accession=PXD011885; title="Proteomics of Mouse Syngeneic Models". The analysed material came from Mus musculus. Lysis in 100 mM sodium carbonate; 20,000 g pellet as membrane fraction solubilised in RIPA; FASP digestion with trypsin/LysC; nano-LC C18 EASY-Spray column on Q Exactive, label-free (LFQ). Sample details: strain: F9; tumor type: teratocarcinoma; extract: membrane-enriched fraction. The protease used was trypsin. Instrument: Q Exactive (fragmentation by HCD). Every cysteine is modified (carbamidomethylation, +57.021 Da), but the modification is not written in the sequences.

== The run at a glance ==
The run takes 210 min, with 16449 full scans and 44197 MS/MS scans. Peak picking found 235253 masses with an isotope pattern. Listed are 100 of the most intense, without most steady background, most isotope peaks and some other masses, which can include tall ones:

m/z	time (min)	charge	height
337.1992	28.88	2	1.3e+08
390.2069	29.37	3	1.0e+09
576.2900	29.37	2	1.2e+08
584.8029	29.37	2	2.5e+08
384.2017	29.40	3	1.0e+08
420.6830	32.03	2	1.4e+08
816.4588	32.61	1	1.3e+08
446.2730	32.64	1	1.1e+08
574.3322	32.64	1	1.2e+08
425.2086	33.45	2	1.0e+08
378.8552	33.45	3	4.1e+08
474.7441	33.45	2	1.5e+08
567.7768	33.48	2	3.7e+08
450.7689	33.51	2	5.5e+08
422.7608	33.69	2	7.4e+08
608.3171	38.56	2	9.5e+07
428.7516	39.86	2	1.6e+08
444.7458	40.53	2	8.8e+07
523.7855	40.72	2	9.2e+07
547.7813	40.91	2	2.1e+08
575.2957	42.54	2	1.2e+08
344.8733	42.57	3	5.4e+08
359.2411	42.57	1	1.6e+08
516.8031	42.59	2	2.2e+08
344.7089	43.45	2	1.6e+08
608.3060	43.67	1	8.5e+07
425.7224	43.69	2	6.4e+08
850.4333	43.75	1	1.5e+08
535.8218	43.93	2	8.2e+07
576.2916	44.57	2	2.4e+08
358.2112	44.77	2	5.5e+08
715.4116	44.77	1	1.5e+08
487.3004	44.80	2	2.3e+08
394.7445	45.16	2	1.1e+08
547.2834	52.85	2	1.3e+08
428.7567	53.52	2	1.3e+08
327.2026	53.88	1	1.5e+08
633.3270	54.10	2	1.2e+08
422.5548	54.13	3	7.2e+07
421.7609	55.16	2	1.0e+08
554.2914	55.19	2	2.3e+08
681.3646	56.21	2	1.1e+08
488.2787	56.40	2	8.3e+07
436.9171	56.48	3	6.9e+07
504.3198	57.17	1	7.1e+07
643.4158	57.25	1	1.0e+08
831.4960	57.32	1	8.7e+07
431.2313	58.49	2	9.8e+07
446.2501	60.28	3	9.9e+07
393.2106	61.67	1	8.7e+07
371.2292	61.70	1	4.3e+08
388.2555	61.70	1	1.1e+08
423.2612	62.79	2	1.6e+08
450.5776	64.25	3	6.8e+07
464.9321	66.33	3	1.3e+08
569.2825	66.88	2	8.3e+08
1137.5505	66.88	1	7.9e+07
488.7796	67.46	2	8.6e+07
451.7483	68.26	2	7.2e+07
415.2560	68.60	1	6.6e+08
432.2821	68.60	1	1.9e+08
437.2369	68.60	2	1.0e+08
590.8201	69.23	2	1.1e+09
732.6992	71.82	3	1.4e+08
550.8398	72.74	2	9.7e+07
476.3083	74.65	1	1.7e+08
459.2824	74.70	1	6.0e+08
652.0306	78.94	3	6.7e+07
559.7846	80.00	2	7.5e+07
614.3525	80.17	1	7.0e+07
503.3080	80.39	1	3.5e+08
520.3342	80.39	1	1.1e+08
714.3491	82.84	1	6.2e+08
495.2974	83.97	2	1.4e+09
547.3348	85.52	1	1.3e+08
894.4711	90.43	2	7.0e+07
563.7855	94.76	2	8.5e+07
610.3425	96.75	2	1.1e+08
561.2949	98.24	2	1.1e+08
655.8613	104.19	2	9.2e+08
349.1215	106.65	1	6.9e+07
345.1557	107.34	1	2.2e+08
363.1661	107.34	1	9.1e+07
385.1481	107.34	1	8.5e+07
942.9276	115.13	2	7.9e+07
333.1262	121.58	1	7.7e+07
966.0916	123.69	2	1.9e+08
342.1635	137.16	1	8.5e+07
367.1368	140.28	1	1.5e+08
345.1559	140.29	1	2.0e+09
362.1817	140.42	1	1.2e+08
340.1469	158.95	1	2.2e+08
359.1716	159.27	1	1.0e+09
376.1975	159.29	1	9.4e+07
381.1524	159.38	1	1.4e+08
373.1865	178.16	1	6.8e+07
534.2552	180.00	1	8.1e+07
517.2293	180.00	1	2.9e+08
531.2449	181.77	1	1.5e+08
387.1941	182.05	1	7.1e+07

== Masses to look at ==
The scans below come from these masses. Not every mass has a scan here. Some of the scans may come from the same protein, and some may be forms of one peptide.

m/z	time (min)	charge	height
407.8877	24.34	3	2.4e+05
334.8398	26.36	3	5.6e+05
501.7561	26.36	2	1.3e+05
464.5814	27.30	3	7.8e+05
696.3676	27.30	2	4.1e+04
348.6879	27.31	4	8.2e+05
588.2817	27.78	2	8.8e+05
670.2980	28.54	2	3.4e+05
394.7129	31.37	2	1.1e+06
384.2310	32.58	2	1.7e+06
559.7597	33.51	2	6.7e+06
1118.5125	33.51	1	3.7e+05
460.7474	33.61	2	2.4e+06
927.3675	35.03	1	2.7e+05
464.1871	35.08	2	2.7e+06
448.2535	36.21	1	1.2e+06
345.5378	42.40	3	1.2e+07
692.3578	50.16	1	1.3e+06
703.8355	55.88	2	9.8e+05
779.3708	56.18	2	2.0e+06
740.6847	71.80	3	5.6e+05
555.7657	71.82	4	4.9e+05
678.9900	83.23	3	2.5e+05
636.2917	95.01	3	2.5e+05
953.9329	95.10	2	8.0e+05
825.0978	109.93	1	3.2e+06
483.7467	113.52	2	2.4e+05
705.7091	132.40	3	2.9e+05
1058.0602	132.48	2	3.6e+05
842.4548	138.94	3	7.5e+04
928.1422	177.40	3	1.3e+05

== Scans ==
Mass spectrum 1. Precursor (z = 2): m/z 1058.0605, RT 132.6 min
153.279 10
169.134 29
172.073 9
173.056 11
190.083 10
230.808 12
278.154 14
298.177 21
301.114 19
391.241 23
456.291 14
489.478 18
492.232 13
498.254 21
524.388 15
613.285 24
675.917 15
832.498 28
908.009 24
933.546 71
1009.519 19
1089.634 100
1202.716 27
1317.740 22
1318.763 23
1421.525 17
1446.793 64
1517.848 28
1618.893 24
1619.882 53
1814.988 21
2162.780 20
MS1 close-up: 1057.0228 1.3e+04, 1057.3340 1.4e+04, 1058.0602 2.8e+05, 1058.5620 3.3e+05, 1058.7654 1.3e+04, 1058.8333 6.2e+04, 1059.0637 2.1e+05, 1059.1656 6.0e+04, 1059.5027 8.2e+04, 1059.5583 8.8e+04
Ion assignments: 278.154 (y2 +MK); 391.241 (y3 +L); 832.498 (y8); 933.546 (y9 +T); 1089.634 (y11 +GV); 1202.716 (y12 +L); 1317.740 (y13 +D); 1446.793 (y14 +E); 1517.848 (y15 +A); 1618.893 (y16 +T); 1814.988 (y18 +PV); 908.009 (y18 2+); 173.056 (b2 +DG); 301.114 (b3 +Q); 298.177 (internal PVT); 498.254 (internal PVTAE); 613.285 (internal PVTAED)
Match: DGQPVTAEDLGVTGALTVLMK
Confidence: very high, 99%

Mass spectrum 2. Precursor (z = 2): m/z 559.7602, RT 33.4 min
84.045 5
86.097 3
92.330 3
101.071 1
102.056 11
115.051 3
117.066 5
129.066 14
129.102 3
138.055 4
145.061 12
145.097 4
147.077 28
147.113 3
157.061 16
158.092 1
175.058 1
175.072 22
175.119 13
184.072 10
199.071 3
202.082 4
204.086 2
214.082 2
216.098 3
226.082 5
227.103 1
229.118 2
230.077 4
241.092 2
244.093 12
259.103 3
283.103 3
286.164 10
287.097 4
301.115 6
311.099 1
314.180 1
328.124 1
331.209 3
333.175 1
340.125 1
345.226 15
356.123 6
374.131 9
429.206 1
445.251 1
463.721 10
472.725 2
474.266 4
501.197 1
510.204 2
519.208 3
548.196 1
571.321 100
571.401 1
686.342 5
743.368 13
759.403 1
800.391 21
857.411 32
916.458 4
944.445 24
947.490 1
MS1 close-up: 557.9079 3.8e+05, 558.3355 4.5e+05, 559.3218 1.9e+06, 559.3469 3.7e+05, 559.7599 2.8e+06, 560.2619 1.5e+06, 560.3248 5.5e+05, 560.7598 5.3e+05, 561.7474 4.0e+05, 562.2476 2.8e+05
Ion assignments: 175.119 (y1 +R); 345.226 (y3 +GL); 474.266 (y4 +E); 571.321 (y5 +P); 686.342 (y6 +D); 743.368 (y7 +G); 800.391 (y8 +G); 857.411 (y9 +G); 429.206 (y9 2+); 944.445 (y10 +S); 472.725 (y10 2+); 175.072 (b2 +SS); 548.196 (b7); 158.092 (y1-NH3); 463.721 (y10-H2O 2+); 157.061 (b2-H2O); 244.093 (b3-H2O); 301.115 (b4-H2O); 147.077 (a2); 115.051 (internal GG); 117.066 (internal SG-CO); 145.061 (internal SG); 184.072 (internal SGG-H2O); 202.082 (internal SGG); 227.103 (internal PE); 230.077 (internal GGD); 259.103 (internal SGGG); 287.097 (internal GGGD); 84.045 (imm E-H2O); 86.097 (imm L/I); 102.056 (imm E)
Match: SSSGGGDPEGLR
Confidence: very high, 99%

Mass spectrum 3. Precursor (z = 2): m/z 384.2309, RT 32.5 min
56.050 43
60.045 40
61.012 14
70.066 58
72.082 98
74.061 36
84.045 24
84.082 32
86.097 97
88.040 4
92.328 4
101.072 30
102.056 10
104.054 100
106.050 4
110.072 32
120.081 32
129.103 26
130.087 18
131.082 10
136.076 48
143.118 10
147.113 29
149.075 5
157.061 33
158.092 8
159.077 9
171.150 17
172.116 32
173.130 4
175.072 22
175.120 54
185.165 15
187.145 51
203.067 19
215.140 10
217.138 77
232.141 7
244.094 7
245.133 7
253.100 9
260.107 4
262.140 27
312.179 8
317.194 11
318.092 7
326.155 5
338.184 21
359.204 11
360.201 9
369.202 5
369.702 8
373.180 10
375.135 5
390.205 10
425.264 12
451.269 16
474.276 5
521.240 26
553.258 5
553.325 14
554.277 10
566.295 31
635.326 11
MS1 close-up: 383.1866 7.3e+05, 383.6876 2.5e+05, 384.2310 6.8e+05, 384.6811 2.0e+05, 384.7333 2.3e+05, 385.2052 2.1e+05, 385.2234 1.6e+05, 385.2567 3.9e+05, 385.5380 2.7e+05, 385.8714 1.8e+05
Ion assignments: none
Match: unidentified

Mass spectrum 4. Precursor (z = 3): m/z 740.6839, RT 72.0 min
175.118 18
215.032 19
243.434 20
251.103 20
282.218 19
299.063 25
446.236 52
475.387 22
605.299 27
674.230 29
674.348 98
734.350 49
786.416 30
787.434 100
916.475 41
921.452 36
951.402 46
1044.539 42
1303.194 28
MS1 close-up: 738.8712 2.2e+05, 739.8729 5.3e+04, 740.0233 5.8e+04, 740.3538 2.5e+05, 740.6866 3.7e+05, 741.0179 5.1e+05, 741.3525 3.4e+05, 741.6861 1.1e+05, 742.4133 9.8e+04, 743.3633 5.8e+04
Ion assignments: 175.118 (y1 +R); 446.236 (y4 +SSP); 674.348 (y6 +DL); 787.434 (y7 +L); 916.475 (y8 +E); 1044.539 (y9 +Q); 605.299 (b5); 734.350 (b6 +E); 951.402 (b8 +CG)
Match: YRDVAECGPQQELDLSSPR
Confidence: very high, 99%

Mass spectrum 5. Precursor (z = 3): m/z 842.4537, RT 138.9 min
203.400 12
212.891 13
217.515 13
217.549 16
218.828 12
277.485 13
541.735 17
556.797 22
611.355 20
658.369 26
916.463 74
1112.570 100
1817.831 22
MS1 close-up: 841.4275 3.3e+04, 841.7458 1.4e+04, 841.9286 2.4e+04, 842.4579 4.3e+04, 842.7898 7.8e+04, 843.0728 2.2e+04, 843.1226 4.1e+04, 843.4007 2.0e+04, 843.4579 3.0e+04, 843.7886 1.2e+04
Ion assignments: 658.369 (y5); 916.463 (y7 +EE); 1112.570 (y9 +PV); 556.797 (y9 2+)
Match: LSPSLLATALEGPYPVEEICLPR
Confidence: low, 60%

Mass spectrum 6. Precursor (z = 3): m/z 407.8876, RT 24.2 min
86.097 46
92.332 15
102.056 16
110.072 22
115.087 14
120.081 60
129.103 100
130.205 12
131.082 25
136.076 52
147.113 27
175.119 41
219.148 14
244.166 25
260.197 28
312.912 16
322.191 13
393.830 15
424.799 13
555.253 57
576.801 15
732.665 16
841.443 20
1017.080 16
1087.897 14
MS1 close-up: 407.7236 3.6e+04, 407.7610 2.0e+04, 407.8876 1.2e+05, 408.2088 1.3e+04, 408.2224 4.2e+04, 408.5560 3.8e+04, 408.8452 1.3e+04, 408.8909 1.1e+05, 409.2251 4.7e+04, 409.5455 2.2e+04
Ion assignments: none
Match: not identified

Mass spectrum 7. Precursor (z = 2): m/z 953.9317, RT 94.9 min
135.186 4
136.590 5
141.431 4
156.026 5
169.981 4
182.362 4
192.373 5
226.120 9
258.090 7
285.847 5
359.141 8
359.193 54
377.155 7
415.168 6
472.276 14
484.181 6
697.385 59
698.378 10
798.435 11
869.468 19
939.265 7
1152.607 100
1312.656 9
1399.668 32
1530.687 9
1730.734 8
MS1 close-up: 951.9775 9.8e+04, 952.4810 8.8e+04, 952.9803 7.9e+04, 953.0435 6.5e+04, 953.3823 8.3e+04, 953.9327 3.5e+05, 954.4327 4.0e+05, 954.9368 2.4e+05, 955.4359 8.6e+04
Ion assignments: 359.193 (y3 +PDK); 472.276 (y4 +L); 697.385 (y6 +PQ); 798.435 (y7 +T); 869.468 (y8 +A); 1152.607 (y10 +PW); 1312.656 (y11 +C); 1399.668 (y12 +S); 1530.687 (y13 +M); 377.155 (b4); 258.090 (b3-H2O); 359.141 (b4-H2O); 226.120 (internal PQ)
Match: GSMTMSCPWATPQLPDK
Confidence: very high, 99%

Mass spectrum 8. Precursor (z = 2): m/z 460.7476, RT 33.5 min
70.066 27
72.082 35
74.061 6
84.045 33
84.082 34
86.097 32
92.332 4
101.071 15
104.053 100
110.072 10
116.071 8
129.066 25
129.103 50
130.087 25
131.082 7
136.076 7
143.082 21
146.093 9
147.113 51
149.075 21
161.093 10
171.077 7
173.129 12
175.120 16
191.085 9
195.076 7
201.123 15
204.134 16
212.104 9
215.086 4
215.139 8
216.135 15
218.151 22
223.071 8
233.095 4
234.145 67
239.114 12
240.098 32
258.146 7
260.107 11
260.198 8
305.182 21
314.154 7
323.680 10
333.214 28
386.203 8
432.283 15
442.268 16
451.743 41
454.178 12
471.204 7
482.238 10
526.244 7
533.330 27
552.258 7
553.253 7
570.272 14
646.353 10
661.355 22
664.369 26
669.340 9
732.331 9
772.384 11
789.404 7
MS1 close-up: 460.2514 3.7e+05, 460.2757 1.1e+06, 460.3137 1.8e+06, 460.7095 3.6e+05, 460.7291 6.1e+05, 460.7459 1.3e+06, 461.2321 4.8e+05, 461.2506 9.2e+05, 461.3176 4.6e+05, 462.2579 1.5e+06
Ion assignments: 147.113 (y1 +K); 234.145 (y2 +S); 333.214 (y3 +V); 432.283 (y4 +V); 533.330 (y5 +T); 664.369 (y6 +M); 129.103 (y1-H2O); 130.087 (y1-NH3); 216.135 (y2-H2O); 239.114 (b2-H2O); 240.098 (b2-NH3); 471.204 (b4-H2O); 570.272 (b5-H2O); 669.340 (b6-H2O); 101.071 (a1); 451.743 (precursor-H2O 2+); 173.129 (internal TV-CO); 201.123 (internal TV); 215.086 (internal MT-H2O); 233.095 (internal MT); 260.107 (internal QM); 72.082 (imm V); 74.061 (imm T); 84.045 (imm Q-NH3); 84.082 (imm K-NH3); 104.053 (imm M)
Match: QQMTVVSK
Confidence: very high, 99%

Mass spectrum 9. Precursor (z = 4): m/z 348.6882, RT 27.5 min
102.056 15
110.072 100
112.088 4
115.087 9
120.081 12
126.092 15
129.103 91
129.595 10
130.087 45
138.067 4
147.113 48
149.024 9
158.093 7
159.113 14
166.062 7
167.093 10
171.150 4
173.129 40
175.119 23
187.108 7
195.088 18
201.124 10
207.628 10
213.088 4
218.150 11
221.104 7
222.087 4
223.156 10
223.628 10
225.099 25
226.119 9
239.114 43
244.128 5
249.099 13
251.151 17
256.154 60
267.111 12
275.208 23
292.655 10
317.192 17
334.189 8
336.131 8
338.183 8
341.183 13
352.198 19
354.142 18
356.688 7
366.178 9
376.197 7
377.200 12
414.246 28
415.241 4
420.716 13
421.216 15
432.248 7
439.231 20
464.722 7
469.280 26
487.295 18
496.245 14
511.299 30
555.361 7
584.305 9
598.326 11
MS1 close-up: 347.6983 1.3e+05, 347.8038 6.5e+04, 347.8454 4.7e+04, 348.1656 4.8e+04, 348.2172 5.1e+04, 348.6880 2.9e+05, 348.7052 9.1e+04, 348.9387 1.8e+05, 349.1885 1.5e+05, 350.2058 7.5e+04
Ion assignments: 147.113 (y1 +K); 275.208 (y2 +K); 377.200 (y6 2+); 420.716 (y7 2+ +S); 239.114 (b2 +TH); 352.198 (b3 +L); 439.231 (b4 +S); 129.103 (y1-H2O); 130.087 (y1-NH3); 129.595 (y2-NH3 2+); 187.108 (y3-NH3 2+); 469.280 (y4-H2O); 598.326 (y5-H2O); 221.104 (b2-H2O); 334.189 (b3-H2O); 421.216 (b4-H2O); 336.131 (internal SHE-H2O); 338.183 (internal HLS); 341.183 (internal PDK); 354.142 (internal SHE); 102.056 (imm E); 110.072 (imm H)
Match: THLSLSHEPDKK
Confidence: very high, 99%

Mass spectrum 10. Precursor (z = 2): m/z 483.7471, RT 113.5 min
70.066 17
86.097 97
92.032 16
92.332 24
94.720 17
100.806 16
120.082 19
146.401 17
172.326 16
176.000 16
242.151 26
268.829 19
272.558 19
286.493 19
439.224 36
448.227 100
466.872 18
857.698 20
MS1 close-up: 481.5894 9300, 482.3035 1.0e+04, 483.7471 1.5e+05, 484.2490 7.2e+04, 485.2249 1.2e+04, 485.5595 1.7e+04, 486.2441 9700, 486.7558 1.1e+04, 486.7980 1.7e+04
Ion assignments: 448.227 (b4); 86.097 (imm L/I); 120.082 (imm F)
Match: VNSFACLR
Confidence: low, 60%

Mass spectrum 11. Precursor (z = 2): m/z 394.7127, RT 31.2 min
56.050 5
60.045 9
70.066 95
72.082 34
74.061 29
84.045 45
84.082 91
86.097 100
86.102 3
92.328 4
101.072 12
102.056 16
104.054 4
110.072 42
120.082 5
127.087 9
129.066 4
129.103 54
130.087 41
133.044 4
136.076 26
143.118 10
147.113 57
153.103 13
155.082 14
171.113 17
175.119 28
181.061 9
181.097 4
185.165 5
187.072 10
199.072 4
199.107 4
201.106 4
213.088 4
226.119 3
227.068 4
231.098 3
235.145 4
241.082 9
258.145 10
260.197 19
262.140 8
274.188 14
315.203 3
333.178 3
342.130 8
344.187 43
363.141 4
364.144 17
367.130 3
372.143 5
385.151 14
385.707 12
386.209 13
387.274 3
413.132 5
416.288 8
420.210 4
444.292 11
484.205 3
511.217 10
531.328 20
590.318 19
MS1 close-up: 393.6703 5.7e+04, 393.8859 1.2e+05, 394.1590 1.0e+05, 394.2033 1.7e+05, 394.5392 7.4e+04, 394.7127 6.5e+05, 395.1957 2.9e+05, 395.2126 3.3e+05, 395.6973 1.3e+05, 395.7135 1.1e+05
Ion assignments: 147.113 (y1 +K); 262.140 (y2 +D); 333.178 (y3 +A); 420.210 (y4 +S); 590.318 (y6 +GL); 344.187 (y7 2+ +P); 199.107 (b2 +TP); 129.103 (y1-H2O); 130.087 (y1-NH3); 258.145 (y5-H2O 2+); 181.097 (b2-H2O); 74.061 (a1); 171.113 (a2); 385.707 (precursor-H2O 2+); 127.087 (internal PG-CO); 155.082 (internal PG); 187.072 (internal AD); 60.045 (imm S); 70.066 (imm P); 84.082 (imm K-NH3); 86.097 (imm L/I)
Match: TPGLSADK
Confidence: very high, 99%

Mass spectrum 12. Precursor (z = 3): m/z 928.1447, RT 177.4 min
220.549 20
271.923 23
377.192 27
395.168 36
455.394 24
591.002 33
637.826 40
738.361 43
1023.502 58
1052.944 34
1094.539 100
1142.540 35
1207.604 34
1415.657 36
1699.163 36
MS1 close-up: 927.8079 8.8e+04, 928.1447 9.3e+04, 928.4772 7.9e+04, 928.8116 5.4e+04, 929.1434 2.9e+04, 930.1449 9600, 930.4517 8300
Ion assignments: 1023.502 (y9); 1094.539 (y10 +A); 1207.604 (y11 +L); 1142.540 (b11-H2O)
Match: QAQFDIAVASEIMAVLALTDSLTDMK picked at isotope +1
Confidence: low, 60%

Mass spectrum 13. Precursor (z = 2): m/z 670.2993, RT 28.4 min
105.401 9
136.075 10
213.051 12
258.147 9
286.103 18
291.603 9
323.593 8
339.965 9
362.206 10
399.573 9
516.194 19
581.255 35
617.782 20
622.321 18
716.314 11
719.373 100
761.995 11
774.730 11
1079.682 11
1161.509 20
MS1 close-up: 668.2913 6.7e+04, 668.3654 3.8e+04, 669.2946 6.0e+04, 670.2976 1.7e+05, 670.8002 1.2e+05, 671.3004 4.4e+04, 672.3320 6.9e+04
Ion assignments: none
Match: none found

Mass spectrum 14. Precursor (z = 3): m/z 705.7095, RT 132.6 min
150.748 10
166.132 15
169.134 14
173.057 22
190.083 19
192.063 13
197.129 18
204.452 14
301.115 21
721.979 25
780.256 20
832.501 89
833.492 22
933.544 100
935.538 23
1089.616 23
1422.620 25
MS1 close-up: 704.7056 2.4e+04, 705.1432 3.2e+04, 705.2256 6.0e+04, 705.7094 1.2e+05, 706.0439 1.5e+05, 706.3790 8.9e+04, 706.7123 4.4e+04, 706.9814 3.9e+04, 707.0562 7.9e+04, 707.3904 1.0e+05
The same neutral mass as scan 1, at another charge and at about the same time. Shared peaks include scan 1's b2, b3, y8, y9 and y11.
Ion assignments: 832.501 (y8); 933.544 (y9 +T); 1089.616 (y11 +GV); 173.057 (b2 +DG); 301.115 (b3 +Q); 169.134 (internal PV-CO); 197.129 (internal PV)
Match: DGQPVTAEDLGVTGALTVLMK
Confidence: high, 90%

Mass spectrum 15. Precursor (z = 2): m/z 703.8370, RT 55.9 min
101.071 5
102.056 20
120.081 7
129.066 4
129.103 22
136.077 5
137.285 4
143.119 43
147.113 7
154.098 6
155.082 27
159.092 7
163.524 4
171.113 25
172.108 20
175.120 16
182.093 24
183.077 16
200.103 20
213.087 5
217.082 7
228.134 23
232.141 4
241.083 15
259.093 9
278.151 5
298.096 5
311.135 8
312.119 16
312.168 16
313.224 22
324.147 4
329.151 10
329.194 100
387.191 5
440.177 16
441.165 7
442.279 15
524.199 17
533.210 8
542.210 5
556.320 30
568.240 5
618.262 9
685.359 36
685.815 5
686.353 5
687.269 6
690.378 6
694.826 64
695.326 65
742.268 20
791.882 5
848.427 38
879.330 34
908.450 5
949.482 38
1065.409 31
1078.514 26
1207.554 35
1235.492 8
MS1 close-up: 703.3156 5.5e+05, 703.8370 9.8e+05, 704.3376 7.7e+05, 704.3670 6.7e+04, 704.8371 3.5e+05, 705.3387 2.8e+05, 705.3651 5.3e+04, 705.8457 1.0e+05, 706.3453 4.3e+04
Ion assignments: 175.120 (y1 +R); 232.141 (y2 +G); 329.194 (y3 +P); 442.279 (y4 +I); 556.320 (y5 +N); 685.359 (y6 +E); 848.427 (y7 +Y); 949.482 (y8 +T); 1078.514 (y9 +E); 1207.554 (y10 +E); 200.103 (b2 +QA); 329.151 (b3 +E); 312.168 (y3-NH3); 182.093 (b2-H2O); 183.077 (b2-NH3); 311.135 (b3-H2O); 312.119 (b3-NH3); 440.177 (b4-H2O); 441.165 (b4-NH3); 542.210 (b5-NH3); 101.071 (a1); 172.108 (a2); 694.826 (precursor-H2O 2+); 695.326 (precursor-NH3 2+); 155.082 (internal PG); 241.083 (internal EE-H2O); 259.093 (internal EE); 102.056 (imm E); 136.077 (imm Y)
Match: QAEETYENIPGR
Confidence: very high, 99%
Probably mixed in: AVGIWHCGSCMK (2+, m/z 703.32): 147.113 (y1); 171.113 (b2); 228.134 (b3); 742.268 (y6); 879.330 (y7); 1065.409 (y8)

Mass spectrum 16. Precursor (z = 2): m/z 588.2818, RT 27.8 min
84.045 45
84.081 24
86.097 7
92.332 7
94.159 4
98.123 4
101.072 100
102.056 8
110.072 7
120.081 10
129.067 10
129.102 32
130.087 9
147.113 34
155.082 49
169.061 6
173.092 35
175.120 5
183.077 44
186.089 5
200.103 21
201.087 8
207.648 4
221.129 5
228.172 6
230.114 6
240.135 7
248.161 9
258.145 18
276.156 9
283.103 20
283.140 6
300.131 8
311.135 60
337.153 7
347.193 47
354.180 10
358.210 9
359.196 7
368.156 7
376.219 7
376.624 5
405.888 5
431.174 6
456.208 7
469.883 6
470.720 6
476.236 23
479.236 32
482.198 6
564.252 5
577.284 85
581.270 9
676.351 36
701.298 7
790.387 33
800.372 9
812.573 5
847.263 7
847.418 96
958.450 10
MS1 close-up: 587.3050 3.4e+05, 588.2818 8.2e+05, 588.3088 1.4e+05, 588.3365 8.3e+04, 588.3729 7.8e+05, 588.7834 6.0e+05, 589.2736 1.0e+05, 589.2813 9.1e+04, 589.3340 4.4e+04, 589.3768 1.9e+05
Ion assignments: 147.113 (y1 +K); 276.156 (y2 +E); 347.193 (y3 +A); 476.236 (y4 +E); 577.284 (y5 +T); 676.351 (y6 +V); 847.418 (y8 +GN); 201.087 (b2 +EA); 129.102 (y1-H2O); 130.087 (y1-NH3); 258.145 (y2-H2O); 958.450 (y9-NH3); 479.236 (y9-H2O 2+); 183.077 (b2-H2O); 311.135 (b3-H2O); 368.156 (b4-H2O); 482.198 (b5-H2O); 581.270 (b6-H2O); 102.056 (a1); 173.092 (a2); 186.089 (internal QG); 200.103 (internal AQ); 300.131 (internal QGN); 84.045 (imm E-H2O); 84.081 (imm K-NH3); 101.072 (imm Q)
Match: EAQGNVTEAEK
Confidence: very high, 99%

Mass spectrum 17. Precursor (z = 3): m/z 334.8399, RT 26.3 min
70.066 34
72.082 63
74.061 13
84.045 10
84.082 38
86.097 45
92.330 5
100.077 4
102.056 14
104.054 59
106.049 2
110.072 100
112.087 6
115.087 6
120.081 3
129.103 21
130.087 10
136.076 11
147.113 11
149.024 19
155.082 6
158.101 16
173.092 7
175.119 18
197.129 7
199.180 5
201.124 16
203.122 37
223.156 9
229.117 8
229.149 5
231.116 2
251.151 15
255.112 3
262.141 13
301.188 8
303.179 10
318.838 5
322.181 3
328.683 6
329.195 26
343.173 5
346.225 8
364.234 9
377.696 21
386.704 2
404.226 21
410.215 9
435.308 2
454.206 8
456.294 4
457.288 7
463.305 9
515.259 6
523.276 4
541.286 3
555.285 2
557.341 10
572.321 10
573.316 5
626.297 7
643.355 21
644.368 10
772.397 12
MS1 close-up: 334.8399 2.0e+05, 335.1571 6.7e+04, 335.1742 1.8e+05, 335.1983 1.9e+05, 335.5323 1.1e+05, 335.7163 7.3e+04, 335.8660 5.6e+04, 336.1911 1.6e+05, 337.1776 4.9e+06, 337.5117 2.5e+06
Ion assignments: 147.113 (y1 +K); 74.061 (y1 2+); 301.188 (y3 +PG); 457.288 (y4 +R); 229.149 (y4 2+); 572.321 (y5 +D); 643.355 (y6 +A); 322.181 (y6 2+); 772.397 (y7 +E); 386.704 (y7 2+); 231.116 (b2 +MV); 129.103 (y1-H2O); 130.087 (y1-NH3); 555.285 (y5-NH3); 377.696 (y7-H2O 2+); 203.122 (a2); 343.173 (internal ADR); 70.066 (imm P); 72.082 (imm V); 84.045 (imm E-H2O); 84.082 (imm K-NH3); 102.056 (imm E); 104.054 (imm M); 112.087 (imm R-NH3)
Match: MVEADRPGK
Confidence: very high, 99%

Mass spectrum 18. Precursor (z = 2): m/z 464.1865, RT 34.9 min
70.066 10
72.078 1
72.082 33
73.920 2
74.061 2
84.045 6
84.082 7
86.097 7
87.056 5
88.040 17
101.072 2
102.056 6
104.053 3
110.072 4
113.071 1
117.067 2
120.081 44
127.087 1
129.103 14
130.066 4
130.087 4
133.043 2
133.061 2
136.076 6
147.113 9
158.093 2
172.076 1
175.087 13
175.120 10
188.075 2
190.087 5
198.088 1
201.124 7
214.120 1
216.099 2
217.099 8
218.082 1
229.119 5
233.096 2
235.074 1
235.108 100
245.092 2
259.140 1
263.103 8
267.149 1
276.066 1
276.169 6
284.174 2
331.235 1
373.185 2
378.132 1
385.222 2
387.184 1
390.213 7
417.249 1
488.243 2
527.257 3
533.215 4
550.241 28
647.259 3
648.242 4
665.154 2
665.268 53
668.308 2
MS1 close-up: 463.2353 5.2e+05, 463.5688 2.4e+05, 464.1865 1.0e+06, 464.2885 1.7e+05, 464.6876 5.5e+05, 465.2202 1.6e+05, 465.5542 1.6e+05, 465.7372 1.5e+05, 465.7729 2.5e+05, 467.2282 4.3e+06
Ion assignments: 175.120 (y1 +R); 276.169 (y2 +T); 390.213 (y3 +N); 550.241 (y4 +C); 665.268 (y5 +D); 263.103 (b2 +DF); 378.132 (b3 +D); 158.093 (y1-NH3); 259.140 (y2-NH3); 373.185 (y3-NH3); 533.215 (y4-NH3); 647.259 (y5-H2O); 648.242 (y5-NH3); 245.092 (b2-H2O); 88.040 (a1); 235.108 (a2); 198.088 (internal NT-H2O); 216.099 (internal NT); 276.066 (internal DC); 74.061 (imm T); 87.056 (imm N); 120.081 (imm F); 133.043 (imm C(cam))
Match: DFDCNTR
Confidence: very high, 99%

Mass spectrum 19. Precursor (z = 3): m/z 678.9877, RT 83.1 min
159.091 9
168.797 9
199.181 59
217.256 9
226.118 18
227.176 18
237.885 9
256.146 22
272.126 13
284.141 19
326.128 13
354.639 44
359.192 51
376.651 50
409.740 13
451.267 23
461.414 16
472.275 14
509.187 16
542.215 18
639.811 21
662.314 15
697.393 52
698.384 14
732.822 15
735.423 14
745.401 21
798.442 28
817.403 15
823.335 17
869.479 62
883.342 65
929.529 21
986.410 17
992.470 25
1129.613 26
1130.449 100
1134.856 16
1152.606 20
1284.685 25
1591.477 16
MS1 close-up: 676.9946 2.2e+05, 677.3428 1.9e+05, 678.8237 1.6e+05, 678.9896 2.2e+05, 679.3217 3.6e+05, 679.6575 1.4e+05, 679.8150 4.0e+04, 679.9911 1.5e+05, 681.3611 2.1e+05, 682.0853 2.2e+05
Compared with scan 7, the neutral mass is about 128.09 Da heavier. The peaks in common include that scan's y3, y4, y6, y7, y8 and y10.
Ion assignments: 359.192 (y3 +PDK); 472.275 (y4 +L); 697.393 (y6 +PQ); 798.442 (y7 +T); 869.479 (y8 +A); 1152.606 (y10 +PW); 883.342 (b8); 159.091 (imm W)
Match: KGSMTMSCPWATPQLPDK
Confidence: high, 90%

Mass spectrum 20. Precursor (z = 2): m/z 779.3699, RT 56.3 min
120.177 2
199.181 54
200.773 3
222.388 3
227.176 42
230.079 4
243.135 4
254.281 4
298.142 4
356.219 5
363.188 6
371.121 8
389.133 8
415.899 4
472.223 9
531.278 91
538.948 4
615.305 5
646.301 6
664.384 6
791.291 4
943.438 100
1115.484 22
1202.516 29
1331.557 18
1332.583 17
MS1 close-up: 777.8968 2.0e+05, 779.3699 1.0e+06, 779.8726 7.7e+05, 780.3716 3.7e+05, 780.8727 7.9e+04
Ion assignments: 363.188 (y3 +SEK); 531.278 (y5 +PA); 646.301 (y6 +D); 943.438 (y9 +PEA); 472.223 (y9 2+); 1115.484 (y11 +GD); 1202.516 (y12 +S); 1331.557 (y13 +E); 227.176 (b2 +LL); 356.219 (b3 +E); 615.305 (b6 +SGD); 199.181 (a2); 243.135 (internal LE); 298.142 (internal PEA); 389.133 (internal ESGD)
Match: LLESGDPEADPASEK
Confidence: very high, 99%

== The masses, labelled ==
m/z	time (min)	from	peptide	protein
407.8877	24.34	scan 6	not assigned	-
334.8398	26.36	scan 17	MVEADRPGK	Rbmxl1 (or a close relative)
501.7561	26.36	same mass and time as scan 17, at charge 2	MVEADRPGK	Rbmxl1 (or a close relative)
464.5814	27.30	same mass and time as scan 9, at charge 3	THLSLSHEPDKK	Mthfd1l
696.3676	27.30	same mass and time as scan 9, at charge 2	THLSLSHEPDKK	Mthfd1l
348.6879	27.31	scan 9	THLSLSHEPDKK	Mthfd1l
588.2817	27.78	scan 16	EAQGNVTEAEK	Ccdc51
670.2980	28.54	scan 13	not assigned	-
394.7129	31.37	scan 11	TPGLSADK	Dnttip2
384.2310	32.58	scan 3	not assigned	-
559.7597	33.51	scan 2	SSSGGGDPEGLR	Mthfd1l
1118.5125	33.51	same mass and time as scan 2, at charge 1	SSSGGGDPEGLR	Mthfd1l
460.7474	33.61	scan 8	QQMTVVSK	Amt
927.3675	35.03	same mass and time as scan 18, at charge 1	DFDCNTR	Gjb3 (or a close relative)
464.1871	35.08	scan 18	DFDCNTR	Gjb3 (or a close relative)
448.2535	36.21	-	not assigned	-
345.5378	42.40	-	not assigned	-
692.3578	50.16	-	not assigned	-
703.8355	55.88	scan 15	QAEETYENIPGR	Ipo5
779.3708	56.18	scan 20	LLESGDPEADPASEK	Gjb3
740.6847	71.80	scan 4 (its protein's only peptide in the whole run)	YRDVAECGPQQELDLSSPR	Mcmbp (rests on one peptide)
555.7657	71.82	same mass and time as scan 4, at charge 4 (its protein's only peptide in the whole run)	YRDVAECGPQQELDLSSPR	Mcmbp (rests on one peptide)
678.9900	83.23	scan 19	KGSMTMSCPWATPQLPDK	Mthfd1l
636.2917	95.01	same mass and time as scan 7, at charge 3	GSMTMSCPWATPQLPDK	Mthfd1l
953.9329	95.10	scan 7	GSMTMSCPWATPQLPDK	Mthfd1l
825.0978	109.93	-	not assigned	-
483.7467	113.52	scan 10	VNSFACLR (uncertain)	Mthfd1l, if the peptide is right
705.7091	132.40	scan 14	DGQPVTAEDLGVTGALTVLMK	Mthfd1l
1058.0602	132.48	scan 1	DGQPVTAEDLGVTGALTVLMK	Mthfd1l
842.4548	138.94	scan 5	LSPSLLATALEGPYPVEEICLPR (uncertain)	Scrib, if the peptide is right
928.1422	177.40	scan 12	QAQFDIAVASEIMAVLALTDSLTDMK picked at isotope +1 (uncertain)	Mthfd1l, if the peptide is right

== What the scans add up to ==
- Scans 1, 2, 7, 9, 14 and 19: 5 peptides of Monofunctional C1-tetrahydrofolate synthase, mitochondrial (Mthfd1l, Q3V3R1). These scans cover residues 36-47, 242-259, 638-658 and 909-920 of its 977 residues. Scans 10 and 12 may belong here too.
- Scans 18 and 20: 2 peptides of Gap junction beta-3 protein (Gjb3, P28231). These scans cover residues 50-56 and 245-259 of its 270 residues. 1 of the peptides could also come from a close relative.